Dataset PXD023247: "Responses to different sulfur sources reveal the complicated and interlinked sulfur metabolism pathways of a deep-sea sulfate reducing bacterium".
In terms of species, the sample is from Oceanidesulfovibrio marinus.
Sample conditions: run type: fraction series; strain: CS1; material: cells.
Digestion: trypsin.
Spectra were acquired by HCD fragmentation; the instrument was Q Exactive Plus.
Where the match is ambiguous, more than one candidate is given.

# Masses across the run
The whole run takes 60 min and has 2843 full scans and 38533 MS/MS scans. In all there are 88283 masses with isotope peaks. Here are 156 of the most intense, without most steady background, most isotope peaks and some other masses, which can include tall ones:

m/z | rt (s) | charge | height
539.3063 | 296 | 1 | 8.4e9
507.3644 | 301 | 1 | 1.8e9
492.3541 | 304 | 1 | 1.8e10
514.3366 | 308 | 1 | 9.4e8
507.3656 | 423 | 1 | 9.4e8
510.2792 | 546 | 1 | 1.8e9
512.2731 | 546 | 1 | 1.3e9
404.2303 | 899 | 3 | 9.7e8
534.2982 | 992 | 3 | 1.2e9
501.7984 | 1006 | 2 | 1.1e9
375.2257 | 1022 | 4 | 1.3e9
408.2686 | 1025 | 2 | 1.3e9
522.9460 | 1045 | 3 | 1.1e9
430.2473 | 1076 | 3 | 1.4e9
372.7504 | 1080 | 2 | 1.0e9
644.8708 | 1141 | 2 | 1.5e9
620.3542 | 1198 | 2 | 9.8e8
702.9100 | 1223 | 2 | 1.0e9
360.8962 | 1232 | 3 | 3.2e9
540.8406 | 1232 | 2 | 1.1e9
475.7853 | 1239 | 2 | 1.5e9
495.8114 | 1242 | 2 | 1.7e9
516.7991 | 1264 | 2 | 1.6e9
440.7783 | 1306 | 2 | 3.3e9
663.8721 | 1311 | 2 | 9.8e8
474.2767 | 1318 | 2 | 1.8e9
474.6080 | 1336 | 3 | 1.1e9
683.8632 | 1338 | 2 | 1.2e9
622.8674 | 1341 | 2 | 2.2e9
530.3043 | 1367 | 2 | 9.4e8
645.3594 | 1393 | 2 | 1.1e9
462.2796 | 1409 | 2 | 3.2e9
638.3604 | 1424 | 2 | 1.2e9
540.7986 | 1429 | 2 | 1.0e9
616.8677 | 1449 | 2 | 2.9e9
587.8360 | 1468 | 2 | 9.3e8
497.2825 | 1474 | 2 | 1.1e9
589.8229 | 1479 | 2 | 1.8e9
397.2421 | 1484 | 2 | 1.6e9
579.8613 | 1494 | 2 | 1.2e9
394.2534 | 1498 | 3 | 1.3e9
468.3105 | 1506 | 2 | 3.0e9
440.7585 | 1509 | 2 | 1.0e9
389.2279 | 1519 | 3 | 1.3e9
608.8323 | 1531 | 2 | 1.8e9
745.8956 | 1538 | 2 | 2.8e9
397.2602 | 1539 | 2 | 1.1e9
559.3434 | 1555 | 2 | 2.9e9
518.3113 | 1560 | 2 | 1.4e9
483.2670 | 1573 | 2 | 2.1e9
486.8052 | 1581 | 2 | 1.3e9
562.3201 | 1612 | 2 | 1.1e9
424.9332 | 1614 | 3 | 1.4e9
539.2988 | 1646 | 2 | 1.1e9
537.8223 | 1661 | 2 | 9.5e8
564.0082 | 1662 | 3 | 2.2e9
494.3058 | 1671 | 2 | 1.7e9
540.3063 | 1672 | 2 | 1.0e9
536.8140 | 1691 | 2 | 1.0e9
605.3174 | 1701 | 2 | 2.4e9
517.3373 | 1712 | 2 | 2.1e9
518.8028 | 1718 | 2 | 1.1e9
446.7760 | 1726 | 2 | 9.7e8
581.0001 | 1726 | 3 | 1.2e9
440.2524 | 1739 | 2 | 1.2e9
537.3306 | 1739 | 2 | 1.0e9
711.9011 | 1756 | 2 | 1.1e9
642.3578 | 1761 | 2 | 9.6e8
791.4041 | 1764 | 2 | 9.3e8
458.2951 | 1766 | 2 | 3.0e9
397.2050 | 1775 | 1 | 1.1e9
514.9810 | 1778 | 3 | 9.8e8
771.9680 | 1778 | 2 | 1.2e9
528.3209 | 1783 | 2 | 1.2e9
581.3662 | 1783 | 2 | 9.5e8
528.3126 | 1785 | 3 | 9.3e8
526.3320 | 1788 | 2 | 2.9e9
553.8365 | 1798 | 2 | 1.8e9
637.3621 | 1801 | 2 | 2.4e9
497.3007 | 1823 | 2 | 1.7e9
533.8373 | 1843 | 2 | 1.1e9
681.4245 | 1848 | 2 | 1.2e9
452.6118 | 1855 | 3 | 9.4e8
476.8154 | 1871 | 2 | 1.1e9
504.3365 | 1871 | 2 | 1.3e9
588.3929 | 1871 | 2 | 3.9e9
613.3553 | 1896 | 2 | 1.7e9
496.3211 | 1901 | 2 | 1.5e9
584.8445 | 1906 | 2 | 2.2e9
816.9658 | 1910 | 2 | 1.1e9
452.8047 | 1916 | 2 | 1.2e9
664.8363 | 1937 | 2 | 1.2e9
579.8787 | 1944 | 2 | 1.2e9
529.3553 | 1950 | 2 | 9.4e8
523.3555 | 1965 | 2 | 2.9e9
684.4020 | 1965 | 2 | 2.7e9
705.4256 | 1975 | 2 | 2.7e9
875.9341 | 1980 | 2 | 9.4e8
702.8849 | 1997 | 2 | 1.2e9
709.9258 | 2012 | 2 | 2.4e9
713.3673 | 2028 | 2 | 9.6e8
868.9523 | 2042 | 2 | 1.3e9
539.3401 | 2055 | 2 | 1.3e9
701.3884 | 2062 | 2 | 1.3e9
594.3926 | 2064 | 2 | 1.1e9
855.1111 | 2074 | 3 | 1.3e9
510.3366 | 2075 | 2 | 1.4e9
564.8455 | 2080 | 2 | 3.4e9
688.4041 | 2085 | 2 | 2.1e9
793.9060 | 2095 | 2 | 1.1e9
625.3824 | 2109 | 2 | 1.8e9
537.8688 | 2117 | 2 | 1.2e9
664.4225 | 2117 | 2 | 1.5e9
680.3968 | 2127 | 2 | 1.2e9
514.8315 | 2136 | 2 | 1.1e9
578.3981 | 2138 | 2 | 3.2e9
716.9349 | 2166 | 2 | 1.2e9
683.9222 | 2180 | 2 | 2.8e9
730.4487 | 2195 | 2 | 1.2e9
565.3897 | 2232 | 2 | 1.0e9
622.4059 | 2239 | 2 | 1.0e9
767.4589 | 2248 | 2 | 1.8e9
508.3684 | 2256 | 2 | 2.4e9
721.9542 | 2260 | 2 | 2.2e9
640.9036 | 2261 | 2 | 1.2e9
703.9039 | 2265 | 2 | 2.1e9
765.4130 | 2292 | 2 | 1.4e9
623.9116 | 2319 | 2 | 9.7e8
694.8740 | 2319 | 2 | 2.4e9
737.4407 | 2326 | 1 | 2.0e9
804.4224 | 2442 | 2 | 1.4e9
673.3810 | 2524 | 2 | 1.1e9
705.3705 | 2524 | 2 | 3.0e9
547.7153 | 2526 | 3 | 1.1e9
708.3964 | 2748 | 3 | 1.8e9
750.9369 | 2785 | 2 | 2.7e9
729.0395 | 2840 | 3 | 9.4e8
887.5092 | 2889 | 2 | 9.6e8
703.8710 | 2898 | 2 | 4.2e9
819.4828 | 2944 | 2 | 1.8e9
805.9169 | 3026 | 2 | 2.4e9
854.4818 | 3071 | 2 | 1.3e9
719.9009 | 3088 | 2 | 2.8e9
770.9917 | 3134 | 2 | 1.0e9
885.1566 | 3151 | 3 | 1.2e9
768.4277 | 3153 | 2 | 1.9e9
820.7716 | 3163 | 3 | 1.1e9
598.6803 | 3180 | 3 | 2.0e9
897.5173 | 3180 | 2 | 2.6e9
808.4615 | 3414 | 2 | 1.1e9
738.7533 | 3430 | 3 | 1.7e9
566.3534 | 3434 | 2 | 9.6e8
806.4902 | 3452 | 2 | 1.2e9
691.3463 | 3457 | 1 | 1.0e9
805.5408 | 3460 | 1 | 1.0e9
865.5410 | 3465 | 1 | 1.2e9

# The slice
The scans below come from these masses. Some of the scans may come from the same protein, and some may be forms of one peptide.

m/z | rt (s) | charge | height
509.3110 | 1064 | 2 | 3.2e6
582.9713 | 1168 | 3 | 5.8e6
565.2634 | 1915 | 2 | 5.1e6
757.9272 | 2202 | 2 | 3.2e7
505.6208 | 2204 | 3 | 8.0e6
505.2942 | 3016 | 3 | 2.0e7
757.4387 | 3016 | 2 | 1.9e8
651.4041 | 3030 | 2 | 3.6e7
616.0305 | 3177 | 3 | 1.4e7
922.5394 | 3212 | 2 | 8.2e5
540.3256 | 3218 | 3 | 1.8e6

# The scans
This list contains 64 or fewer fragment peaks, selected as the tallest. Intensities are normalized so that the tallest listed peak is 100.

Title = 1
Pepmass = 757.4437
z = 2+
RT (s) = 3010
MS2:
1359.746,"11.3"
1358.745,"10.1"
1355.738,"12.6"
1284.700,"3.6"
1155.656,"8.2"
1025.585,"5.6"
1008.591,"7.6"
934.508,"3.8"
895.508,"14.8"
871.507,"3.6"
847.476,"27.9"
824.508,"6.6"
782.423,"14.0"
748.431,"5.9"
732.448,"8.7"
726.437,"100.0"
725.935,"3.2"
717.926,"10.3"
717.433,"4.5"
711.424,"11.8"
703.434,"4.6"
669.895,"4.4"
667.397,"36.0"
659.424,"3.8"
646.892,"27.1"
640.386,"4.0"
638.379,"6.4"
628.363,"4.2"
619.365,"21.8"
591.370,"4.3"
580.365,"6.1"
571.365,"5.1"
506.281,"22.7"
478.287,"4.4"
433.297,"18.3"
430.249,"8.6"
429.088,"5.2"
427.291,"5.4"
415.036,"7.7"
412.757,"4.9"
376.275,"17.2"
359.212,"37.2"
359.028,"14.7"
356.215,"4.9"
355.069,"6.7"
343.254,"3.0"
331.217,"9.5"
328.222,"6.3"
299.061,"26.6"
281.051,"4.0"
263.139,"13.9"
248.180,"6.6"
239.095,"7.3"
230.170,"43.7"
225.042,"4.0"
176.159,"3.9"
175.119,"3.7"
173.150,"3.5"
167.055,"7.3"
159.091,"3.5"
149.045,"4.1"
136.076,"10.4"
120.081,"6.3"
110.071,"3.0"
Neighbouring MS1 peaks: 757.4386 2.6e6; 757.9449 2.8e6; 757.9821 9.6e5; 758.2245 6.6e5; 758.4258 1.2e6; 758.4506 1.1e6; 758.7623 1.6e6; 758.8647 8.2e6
Assigned peaks:
y1 +K[+229.1629]: 376.275
y2 +G: 433.297
y3 +F: 580.365
y4 +S: 667.397
y5 +D: 782.423
y6 +L: 895.508
y7 +I: 1008.591
y8 +F: 1155.656
b1 +[+229.1629]-E: 359.212
b2 +F: 506.281
b3 +I: 619.365
b4 +L: 732.448
b5 +D: 847.476
b6 +S: 934.508
a1: 331.217
a2: 478.287
a3: 591.370
precursor-H2O^2+: 748.431
Imm-F: 120.081
intact tag: 230.170
Leading candidate: [+229.1629]-EFILDSFGK[+229.1629] (good, 90%)

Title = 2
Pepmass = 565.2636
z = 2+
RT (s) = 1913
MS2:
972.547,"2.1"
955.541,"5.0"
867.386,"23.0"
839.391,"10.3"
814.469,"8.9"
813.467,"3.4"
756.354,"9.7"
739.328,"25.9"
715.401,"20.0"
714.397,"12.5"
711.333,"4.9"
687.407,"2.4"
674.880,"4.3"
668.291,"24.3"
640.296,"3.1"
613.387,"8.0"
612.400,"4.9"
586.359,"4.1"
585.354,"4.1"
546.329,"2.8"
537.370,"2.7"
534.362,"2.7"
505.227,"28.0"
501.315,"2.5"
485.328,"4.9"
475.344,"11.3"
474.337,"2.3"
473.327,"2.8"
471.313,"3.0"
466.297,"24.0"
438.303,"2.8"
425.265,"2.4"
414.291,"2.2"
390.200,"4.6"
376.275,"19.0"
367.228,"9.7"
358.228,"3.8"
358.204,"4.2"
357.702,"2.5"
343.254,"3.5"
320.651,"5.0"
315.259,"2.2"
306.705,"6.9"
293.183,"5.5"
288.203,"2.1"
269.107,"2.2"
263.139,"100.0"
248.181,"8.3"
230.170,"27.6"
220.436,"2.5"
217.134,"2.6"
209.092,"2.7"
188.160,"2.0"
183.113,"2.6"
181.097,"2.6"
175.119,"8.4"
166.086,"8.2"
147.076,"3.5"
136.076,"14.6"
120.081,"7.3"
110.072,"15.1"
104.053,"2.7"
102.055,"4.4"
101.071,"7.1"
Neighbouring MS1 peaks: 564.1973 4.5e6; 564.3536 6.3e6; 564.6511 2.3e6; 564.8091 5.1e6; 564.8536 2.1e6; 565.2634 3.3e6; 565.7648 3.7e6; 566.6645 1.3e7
Assigned peaks:
y1 +F: 166.086
y2 +P: 263.139
b1 +[+229.1629]-C[+57.0215]: 390.200
b2 +D: 505.227
b3 +Y: 668.291
b4 +A: 739.328
b5 +Q: 867.386
a3: 640.296
a4: 711.333
a5: 839.391
Imm-Q: 101.071
Imm-F: 120.081
Imm-Y: 136.076
intact tag: 230.170
Leading candidate: [+229.1629]-C[+57.0215]DYAQPF (firm, 98%)

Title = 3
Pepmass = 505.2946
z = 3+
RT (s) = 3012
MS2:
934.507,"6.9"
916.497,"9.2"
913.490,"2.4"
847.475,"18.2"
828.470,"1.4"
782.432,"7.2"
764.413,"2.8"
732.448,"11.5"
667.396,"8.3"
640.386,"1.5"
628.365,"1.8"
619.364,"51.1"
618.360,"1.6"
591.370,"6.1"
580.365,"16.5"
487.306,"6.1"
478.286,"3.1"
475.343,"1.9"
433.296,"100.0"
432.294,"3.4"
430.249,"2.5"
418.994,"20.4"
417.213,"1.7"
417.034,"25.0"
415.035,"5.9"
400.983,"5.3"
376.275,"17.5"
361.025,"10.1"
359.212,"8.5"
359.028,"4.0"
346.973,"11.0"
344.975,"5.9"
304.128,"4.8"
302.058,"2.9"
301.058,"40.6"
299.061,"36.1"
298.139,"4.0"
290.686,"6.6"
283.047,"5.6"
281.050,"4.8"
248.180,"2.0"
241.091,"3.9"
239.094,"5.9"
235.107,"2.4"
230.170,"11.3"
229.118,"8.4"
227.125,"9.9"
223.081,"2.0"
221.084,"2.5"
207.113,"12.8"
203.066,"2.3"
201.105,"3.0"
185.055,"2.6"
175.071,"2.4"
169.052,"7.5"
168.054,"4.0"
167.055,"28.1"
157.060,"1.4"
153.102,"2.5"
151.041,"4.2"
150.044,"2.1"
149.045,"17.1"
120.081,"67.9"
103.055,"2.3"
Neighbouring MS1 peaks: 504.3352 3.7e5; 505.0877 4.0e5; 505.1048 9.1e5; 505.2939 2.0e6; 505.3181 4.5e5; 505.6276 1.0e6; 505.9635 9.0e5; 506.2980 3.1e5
Same neutral mass as scan 1, at another charge and at about the same time. The peaks in common include scan 1's b3, b4, b5, b6, y1, y2, y3 and y4.
Assigned peaks:
y1 +K[+229.1629]: 376.275
y2 +G: 433.296
y3 +F: 580.365
y3^2+: 290.686
y4 +S: 667.396
b1 +[+229.1629]-E: 359.212
b3 +FI: 619.364
b4 +L: 732.448
b5 +D: 847.475
b6 +S: 934.507
y5-H2O: 764.413
b6-H2O: 916.497
a2: 478.286
a3: 591.370
int DS-CO: 175.071
int DS-H2O: 185.055
int DS: 203.066
int SF-CO: 207.113
int LD: 229.118
int SF: 235.107
Imm-F: 120.081
intact tag: 230.170
Leading candidate: [+229.1629]-EFILDSFGK[+229.1629] (firm, 99%)

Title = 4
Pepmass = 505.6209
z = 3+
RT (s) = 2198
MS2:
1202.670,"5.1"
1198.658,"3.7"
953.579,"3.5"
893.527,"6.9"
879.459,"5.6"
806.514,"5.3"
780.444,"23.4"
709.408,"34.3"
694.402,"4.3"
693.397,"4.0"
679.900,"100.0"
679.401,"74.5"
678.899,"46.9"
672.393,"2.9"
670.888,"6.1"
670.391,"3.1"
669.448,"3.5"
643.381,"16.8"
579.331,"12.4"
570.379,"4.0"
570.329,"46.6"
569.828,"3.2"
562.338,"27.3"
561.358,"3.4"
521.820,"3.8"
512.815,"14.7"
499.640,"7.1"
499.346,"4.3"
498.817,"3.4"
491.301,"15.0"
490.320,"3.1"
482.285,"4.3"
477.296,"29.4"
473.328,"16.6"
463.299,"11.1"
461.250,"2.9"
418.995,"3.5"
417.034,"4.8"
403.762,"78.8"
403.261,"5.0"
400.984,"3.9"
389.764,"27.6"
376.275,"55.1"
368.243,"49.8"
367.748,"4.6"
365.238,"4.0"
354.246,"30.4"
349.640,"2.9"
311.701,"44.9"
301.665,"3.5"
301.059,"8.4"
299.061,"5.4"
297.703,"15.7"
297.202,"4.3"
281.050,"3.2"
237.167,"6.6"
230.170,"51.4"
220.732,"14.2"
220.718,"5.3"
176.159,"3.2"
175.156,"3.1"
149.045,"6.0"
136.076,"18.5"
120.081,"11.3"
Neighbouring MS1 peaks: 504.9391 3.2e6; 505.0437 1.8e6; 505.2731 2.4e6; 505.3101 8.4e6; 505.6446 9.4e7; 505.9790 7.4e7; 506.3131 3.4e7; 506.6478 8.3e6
Assigned peaks:
y1 +K[+229.1629]: 376.275
y2 +P: 473.328
y2^2+: 237.167
b2 +[+229.1629]-FI: 490.320
b3 +A: 561.358
b6 +C[+57.0215]TG: 879.459
Imm-F: 120.081
Imm-Y: 136.076
intact tag: 230.170
Leading candidate: [+229.1629]-FIAC[+57.0215]TGYPK[+229.1629] (good, 90%)

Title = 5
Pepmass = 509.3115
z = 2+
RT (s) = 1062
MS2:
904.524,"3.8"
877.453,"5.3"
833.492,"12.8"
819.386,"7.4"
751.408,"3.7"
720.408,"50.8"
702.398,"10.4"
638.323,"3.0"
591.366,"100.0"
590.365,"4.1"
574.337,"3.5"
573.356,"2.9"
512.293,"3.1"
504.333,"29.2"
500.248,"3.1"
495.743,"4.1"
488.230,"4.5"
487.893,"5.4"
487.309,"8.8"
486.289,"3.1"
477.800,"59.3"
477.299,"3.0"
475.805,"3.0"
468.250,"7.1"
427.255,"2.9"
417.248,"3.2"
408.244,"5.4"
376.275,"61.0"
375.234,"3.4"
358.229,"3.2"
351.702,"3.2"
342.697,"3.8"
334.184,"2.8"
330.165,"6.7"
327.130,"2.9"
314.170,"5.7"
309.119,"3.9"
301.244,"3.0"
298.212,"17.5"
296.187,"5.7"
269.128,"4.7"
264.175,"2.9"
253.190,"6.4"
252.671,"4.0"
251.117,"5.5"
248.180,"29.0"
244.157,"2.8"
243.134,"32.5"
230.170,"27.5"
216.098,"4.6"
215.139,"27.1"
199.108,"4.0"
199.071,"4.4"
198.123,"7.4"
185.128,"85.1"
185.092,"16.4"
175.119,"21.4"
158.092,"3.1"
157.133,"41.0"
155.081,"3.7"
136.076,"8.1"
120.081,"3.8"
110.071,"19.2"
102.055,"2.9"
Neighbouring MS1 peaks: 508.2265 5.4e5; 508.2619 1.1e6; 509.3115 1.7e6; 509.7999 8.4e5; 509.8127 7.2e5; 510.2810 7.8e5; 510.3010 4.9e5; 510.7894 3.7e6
Assigned peaks:
y1 +K[+229.1629]: 376.275
y2 +Q: 504.333
y3 +S: 591.366
y4 +E: 720.408
y5 +L: 833.492
y5^2+: 417.248
y6 +A: 904.524
b2 +LA: 185.128
b3 +L: 298.212
b4 +E: 427.255
y2-NH3: 487.309
y3-H2O: 573.356
y3-NH3: 574.337
y4-H2O: 702.398
y4-H2O^2+: 351.702
y5-H2O^2+: 408.244
a2: 157.133
int LE-CO: 215.139
int SQ: 216.098
int LE: 243.134
int ALE: 314.170
int LES: 330.165
Imm-E: 102.055
intact tag: 230.170
Leading candidate: LALESQK[+229.1629] (firm, 99%)

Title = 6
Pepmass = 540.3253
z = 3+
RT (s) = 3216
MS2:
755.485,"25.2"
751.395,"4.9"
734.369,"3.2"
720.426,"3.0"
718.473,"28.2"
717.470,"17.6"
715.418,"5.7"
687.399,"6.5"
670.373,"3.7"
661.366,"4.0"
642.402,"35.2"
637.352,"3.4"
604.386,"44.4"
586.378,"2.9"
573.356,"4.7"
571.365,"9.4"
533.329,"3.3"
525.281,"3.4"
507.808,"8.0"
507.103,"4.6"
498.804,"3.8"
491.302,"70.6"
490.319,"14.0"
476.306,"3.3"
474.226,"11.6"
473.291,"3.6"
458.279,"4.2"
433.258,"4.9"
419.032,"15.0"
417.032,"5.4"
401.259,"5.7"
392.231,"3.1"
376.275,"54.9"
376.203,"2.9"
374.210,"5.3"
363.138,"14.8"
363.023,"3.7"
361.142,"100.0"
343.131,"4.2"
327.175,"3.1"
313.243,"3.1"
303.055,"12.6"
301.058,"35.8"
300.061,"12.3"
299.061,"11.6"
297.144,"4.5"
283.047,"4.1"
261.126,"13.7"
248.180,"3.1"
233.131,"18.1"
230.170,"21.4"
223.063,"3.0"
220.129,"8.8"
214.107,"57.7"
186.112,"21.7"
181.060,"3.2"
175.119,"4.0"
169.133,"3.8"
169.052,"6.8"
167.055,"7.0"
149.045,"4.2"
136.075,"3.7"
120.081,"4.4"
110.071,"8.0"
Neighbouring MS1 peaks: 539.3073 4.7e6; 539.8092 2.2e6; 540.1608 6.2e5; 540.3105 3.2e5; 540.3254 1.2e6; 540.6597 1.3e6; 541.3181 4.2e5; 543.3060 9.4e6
Assigned peaks:
y1 +K[+229.1629]: 376.275
y2 +N: 490.319
y3 +M[+15.9949]: 637.352
y4 +N: 751.395
y4^2+: 376.203
b2 +[+229.1629]-DI: 458.279
b3 +L: 571.365
b4 +A: 642.402
b5 +L: 755.485
y2-NH3: 473.291
y3-CH4SO: 573.356
y4-CH4SO: 687.399
y4-NH3: 734.369
intact tag: 230.170
Leading candidate: [+229.1629]-DILALLNM[+15.9949]NK[+229.1629] (firm, 99%)

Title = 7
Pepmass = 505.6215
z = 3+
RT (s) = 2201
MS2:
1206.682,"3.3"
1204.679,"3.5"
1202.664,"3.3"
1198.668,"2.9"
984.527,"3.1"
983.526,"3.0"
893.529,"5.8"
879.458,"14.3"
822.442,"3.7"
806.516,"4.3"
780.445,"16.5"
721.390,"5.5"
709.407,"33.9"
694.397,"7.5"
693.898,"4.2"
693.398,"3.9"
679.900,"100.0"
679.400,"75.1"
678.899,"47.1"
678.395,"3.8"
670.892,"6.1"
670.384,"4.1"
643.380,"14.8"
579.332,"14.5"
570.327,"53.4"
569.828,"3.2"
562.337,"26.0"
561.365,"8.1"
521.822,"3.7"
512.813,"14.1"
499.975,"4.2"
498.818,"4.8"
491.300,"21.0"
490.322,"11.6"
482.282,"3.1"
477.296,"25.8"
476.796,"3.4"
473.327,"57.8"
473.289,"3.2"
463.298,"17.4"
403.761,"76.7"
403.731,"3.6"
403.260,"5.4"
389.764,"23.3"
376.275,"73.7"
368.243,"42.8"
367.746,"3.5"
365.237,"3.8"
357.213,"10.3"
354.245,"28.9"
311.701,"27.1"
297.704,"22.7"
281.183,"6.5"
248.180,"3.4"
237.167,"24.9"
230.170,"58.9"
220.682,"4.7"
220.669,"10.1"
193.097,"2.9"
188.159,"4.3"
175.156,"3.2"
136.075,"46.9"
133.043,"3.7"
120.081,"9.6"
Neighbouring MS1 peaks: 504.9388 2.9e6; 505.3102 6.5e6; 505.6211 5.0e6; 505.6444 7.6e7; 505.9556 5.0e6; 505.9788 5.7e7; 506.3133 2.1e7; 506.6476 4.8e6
Same precursor as scan 4 and at about the same time. Recurring here: that scan's b2, b6, y1, y2 and y2^2+.
Assigned peaks:
y1 +K[+229.1629]: 376.275
y2 +P: 473.327
y2^2+: 237.167
b2 +[+229.1629]-FI: 490.322
b4 +AC[+57.0215]: 721.390
b5 +T: 822.442
b6 +G: 879.458
a4: 693.398
Imm-F: 120.081
Imm-C(cam): 133.043
Imm-Y: 136.075
intact tag: 230.170
Leading candidate: [+229.1629]-FIAC[+57.0215]TGYPK[+229.1629] (firm, 99%)

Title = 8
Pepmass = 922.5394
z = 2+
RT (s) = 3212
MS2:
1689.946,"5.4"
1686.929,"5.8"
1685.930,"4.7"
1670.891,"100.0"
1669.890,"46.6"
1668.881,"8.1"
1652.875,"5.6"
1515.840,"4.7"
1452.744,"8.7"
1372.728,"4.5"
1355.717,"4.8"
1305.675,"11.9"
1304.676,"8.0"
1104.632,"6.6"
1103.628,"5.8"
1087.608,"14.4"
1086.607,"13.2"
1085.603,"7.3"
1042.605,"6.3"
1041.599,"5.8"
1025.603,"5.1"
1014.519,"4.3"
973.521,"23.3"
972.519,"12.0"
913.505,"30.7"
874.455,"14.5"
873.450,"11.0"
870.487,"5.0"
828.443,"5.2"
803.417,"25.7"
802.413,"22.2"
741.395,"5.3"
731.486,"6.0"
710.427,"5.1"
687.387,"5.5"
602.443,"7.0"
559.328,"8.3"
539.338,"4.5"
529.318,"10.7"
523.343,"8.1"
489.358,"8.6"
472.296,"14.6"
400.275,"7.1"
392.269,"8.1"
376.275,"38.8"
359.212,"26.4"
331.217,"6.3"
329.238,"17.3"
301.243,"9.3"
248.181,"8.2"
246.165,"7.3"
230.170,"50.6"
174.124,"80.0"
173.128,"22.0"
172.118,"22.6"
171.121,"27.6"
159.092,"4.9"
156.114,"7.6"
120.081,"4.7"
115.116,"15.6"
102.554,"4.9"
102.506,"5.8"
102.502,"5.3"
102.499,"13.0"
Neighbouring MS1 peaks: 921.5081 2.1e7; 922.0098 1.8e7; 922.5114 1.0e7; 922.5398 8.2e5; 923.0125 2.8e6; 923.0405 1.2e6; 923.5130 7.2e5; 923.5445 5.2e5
Assigned peaks:
y1 +K[+229.1629]: 376.275
y2 +L: 489.358
y3 +L: 602.443
y4 +E: 731.486
y12: 1515.840
b1 +[+229.1629]-V: 329.238
b2 +A: 400.275
b3 +E: 529.318
b7: 828.443
b8 +W: 1014.519
b11 +VEL: 1355.717
a1: 301.243
Imm-W: 159.092
intact tag: 230.170
Leading candidate: [+229.1629]-VAEGGANWVELLK[+229.1629] (good, 90%)

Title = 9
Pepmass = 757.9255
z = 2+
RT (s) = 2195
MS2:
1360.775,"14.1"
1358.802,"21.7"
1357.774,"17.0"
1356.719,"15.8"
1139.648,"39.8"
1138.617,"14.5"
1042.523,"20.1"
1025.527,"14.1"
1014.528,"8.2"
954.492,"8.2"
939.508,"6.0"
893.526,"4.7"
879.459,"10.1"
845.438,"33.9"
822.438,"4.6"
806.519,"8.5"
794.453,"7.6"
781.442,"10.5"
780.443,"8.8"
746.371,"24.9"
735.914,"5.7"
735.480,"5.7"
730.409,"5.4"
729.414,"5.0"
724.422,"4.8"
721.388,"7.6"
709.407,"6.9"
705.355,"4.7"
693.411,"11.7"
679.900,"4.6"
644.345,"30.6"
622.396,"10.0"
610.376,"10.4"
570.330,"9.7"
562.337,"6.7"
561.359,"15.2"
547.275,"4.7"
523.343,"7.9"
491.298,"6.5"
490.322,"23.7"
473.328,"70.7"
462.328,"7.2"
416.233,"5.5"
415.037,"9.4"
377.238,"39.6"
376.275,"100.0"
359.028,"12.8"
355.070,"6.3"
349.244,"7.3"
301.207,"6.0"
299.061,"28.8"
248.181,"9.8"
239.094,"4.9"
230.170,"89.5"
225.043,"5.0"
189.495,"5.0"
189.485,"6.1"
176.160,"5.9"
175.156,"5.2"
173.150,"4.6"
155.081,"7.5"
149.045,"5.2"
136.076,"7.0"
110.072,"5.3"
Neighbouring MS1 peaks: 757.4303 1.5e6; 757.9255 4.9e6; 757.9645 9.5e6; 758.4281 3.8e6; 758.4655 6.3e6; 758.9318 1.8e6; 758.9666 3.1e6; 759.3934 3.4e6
Same neutral mass as scan 4, in a different charge state and at about the same time. The peaks in common include scan 4's b2, b3, b6, y1 and y2.
Assigned peaks:
y1 +K[+229.1629]: 376.275
y2 +P: 473.328
y4 +GY: 693.411
y5 +T: 794.453
y6 +C[+57.0215]: 954.492
y7 +A: 1025.527
y8 +I: 1138.617
b1 +[+229.1629]-F: 377.238
b2 +I: 490.322
b3 +A: 561.359
b4 +C[+57.0215]: 721.388
b5 +T: 822.438
b6 +G: 879.459
b7 +Y: 1042.523
a1: 349.244
a2: 462.328
a7: 1014.528
Imm-Y: 136.076
intact tag: 230.170
Leading candidate: [+229.1629]-FIAC[+57.0215]TGYPK[+229.1629] (firm, 99%)

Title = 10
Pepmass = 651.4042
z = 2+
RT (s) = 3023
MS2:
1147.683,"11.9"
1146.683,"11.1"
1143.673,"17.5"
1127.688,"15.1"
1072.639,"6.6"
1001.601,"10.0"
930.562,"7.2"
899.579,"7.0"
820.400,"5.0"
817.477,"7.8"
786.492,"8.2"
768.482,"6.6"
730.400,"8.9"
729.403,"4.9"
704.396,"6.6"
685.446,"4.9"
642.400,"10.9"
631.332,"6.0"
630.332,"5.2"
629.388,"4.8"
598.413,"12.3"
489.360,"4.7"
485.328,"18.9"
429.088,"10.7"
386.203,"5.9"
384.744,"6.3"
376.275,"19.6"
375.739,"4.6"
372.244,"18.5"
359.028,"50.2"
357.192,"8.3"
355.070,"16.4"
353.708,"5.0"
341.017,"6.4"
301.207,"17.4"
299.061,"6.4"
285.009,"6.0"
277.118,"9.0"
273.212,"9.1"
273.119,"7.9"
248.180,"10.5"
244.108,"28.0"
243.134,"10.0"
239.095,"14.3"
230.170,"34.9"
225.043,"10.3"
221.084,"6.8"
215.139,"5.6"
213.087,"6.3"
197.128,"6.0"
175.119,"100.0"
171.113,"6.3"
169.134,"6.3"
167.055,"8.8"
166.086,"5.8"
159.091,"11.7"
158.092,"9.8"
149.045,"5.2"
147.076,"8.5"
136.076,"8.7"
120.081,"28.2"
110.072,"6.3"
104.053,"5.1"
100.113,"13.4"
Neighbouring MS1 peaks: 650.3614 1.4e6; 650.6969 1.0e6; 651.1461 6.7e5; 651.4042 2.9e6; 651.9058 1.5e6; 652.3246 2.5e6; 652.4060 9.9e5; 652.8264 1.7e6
Assigned peaks:
y1 +R: 175.119
y6: 704.396
y7 +I: 817.477
y8 +I: 930.562
y9 +A: 1001.601
b1 +[+229.1629]-A: 301.207
b2 +A: 372.244
b3 +I: 485.328
b4 +I: 598.413
b5 +S: 685.446
b6 +T: 786.492
b7 +L: 899.579
b9 +LD: 1127.688
y1-NH3: 158.092
y2-NH3: 273.119
y3-NH3: 386.203
b6-H2O: 768.482
a1: 273.212
precursor-H2O^2+: 642.400
intact tag: 230.170
Leading candidate: [+229.1629]-AAIISTLLDR (firm, 99%)

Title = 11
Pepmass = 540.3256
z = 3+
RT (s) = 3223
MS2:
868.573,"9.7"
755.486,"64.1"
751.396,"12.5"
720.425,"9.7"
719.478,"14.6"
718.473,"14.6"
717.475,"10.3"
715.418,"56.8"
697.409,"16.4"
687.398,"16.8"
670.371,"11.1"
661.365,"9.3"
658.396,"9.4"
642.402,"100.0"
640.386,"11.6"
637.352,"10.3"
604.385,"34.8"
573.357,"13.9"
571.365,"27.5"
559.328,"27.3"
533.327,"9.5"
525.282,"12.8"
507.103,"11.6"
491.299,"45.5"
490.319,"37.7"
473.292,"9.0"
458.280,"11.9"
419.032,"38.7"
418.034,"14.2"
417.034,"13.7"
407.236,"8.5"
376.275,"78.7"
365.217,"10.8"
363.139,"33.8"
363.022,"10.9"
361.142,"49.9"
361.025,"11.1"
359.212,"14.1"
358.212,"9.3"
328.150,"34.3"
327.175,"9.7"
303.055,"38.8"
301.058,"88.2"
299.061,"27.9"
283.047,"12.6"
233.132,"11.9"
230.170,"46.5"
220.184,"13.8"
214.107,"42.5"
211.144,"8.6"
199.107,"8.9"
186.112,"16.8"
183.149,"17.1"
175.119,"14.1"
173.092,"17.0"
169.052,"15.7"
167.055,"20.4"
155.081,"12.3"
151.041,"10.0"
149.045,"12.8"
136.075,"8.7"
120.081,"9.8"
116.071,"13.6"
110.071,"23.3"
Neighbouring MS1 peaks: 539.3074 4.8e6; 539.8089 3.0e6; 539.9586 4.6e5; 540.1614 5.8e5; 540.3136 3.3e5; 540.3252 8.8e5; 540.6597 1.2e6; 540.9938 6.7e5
Same precursor as scan 6 and at about the same time. Recurring here: that scan's b2, b3, b4, b5, y1, y2, y3 and y4.
Assigned peaks:
y1 +K[+229.1629]: 376.275
y2 +N: 490.319
y3 +M[+15.9949]: 637.352
y4 +N: 751.396
b2 +[+229.1629]-DI: 458.280
b3 +L: 571.365
b4 +A: 642.402
b5 +L: 755.486
b6 +L: 868.573
y2-NH3: 473.292
y3-CH4SO: 573.357
y4-CH4SO: 687.398
intact tag: 230.170
Leading candidate: [+229.1629]-DILALLNM[+15.9949]NK[+229.1629] (firm, 99%)

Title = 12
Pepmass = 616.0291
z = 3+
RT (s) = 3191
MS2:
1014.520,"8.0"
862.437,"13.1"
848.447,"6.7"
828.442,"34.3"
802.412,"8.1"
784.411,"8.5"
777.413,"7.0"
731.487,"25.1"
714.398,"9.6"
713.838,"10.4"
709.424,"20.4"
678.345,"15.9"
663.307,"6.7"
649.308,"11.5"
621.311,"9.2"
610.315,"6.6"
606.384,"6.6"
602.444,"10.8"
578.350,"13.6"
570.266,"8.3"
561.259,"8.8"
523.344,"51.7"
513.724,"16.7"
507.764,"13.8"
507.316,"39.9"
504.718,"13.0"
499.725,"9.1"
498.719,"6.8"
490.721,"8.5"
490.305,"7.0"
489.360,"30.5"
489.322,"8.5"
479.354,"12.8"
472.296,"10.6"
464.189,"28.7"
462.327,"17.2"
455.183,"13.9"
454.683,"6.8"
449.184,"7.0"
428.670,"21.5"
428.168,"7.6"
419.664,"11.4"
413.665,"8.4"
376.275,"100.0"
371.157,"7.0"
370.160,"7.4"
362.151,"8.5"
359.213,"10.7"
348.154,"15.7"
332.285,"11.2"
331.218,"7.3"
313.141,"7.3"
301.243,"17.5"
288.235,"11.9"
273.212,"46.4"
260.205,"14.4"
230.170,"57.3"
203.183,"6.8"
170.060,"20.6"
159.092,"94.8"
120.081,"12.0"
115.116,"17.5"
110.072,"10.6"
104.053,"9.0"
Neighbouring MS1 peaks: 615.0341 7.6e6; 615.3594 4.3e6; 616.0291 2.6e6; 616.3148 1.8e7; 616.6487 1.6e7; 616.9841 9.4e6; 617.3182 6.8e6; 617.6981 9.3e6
Assigned peaks:
y1 +K[+229.1629]: 376.275
y2 +L: 489.360
y3 +L: 602.444
y4 +E: 731.487
b6: 714.398
b7 +N: 828.442
b8 +W: 1014.520
a1: 301.243
Imm-W: 159.092
intact tag: 230.170
Leading candidate: [+229.1629]-VAEGGANWVELLK[+229.1629] picked at isotope +2 (firm, 99%)

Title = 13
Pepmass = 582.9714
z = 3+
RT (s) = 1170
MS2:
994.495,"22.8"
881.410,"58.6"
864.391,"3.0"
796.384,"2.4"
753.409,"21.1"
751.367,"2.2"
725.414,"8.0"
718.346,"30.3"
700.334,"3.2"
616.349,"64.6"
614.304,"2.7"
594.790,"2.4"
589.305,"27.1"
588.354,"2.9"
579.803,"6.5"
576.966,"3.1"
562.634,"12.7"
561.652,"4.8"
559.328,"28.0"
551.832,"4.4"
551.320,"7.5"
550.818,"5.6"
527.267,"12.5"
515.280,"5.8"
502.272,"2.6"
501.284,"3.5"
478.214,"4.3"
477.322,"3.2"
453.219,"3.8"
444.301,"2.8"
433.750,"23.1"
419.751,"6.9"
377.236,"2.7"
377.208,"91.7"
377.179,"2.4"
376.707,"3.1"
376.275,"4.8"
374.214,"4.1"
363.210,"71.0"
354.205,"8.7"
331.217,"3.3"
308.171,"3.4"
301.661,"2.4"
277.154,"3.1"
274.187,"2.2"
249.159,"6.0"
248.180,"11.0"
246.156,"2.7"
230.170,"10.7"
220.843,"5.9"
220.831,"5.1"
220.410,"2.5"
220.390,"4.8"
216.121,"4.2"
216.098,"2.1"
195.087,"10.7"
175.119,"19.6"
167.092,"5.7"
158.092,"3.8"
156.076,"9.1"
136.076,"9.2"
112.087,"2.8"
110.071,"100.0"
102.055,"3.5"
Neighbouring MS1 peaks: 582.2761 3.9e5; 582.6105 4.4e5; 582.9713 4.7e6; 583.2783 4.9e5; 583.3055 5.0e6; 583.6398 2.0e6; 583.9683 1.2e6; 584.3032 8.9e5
Assigned peaks:
y1 +R: 175.119
y2 +A: 246.156
y3 +Q: 374.214
y4 +Q: 502.272
y5 +S: 589.305
y6 +E: 718.346
y7 +Y: 881.410
y8 +L: 994.495
y10^2+ +GH: 594.790
b1 +[+229.1629]-T: 331.217
b2 +L: 444.301
b3 +D: 559.328
b4 +G: 616.349
b5 +H: 753.409
b5^2+: 377.208
b6^2+ +L: 433.750
b7^2+ +Y: 515.280
b8^2+ +E: 579.803
y1-NH3: 158.092
y6-H2O: 700.334
y7-NH3: 864.391
a4: 588.354
a5: 725.414
precursor-H2O^3+: 576.966
int GH-CO: 167.092
int GH: 195.087
int SQ: 216.098
int LY-CO: 249.159
int LY: 277.154
int GHL: 308.171
Imm-E: 102.055
Imm-H: 110.071
Imm-R-NH3: 112.087
Imm-Y: 136.076
intact tag: 230.170
Leading candidate: [+229.1629]-TLDGHLYESQQAR (firm, 99%)

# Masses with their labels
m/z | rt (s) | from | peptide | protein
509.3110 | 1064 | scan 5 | LALESQK[+229.1629] | topA
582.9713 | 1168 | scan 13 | [+229.1629]-TLDGHLYESQQAR | topA
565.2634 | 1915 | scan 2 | [+229.1629]-C[+57.0215]DYAQPF | topA
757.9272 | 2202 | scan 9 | [+229.1629]-FIAC[+57.0215]TGYPK[+229.1629] | topA
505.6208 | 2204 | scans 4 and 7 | [+229.1629]-FIAC[+57.0215]TGYPK[+229.1629] | topA
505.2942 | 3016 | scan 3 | [+229.1629]-EFILDSFGK[+229.1629] | topA
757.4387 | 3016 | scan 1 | [+229.1629]-EFILDSFGK[+229.1629] | topA
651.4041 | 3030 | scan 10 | [+229.1629]-AAIISTLLDR | topA
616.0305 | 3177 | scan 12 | [+229.1629]-VAEGGANWVELLK[+229.1629] picked at isotope +2 | topA
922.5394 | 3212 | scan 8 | [+229.1629]-VAEGGANWVELLK[+229.1629] | topA
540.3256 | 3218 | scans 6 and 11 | [+229.1629]-DILALLNM[+15.9949]NK[+229.1629] | topA

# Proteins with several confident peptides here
- Scans 1, 2, 3, 4, 5, 6, 7, 8, 9, 10, 11, 12 and 13: 8 peptides of DNA topoisomerase 1 (topA, A0ABX6NIU0). These scans cover residues 127-139, 197-203, 322-330, 441-450, 482-491, 537-549 and 653-668 of its 757 residues.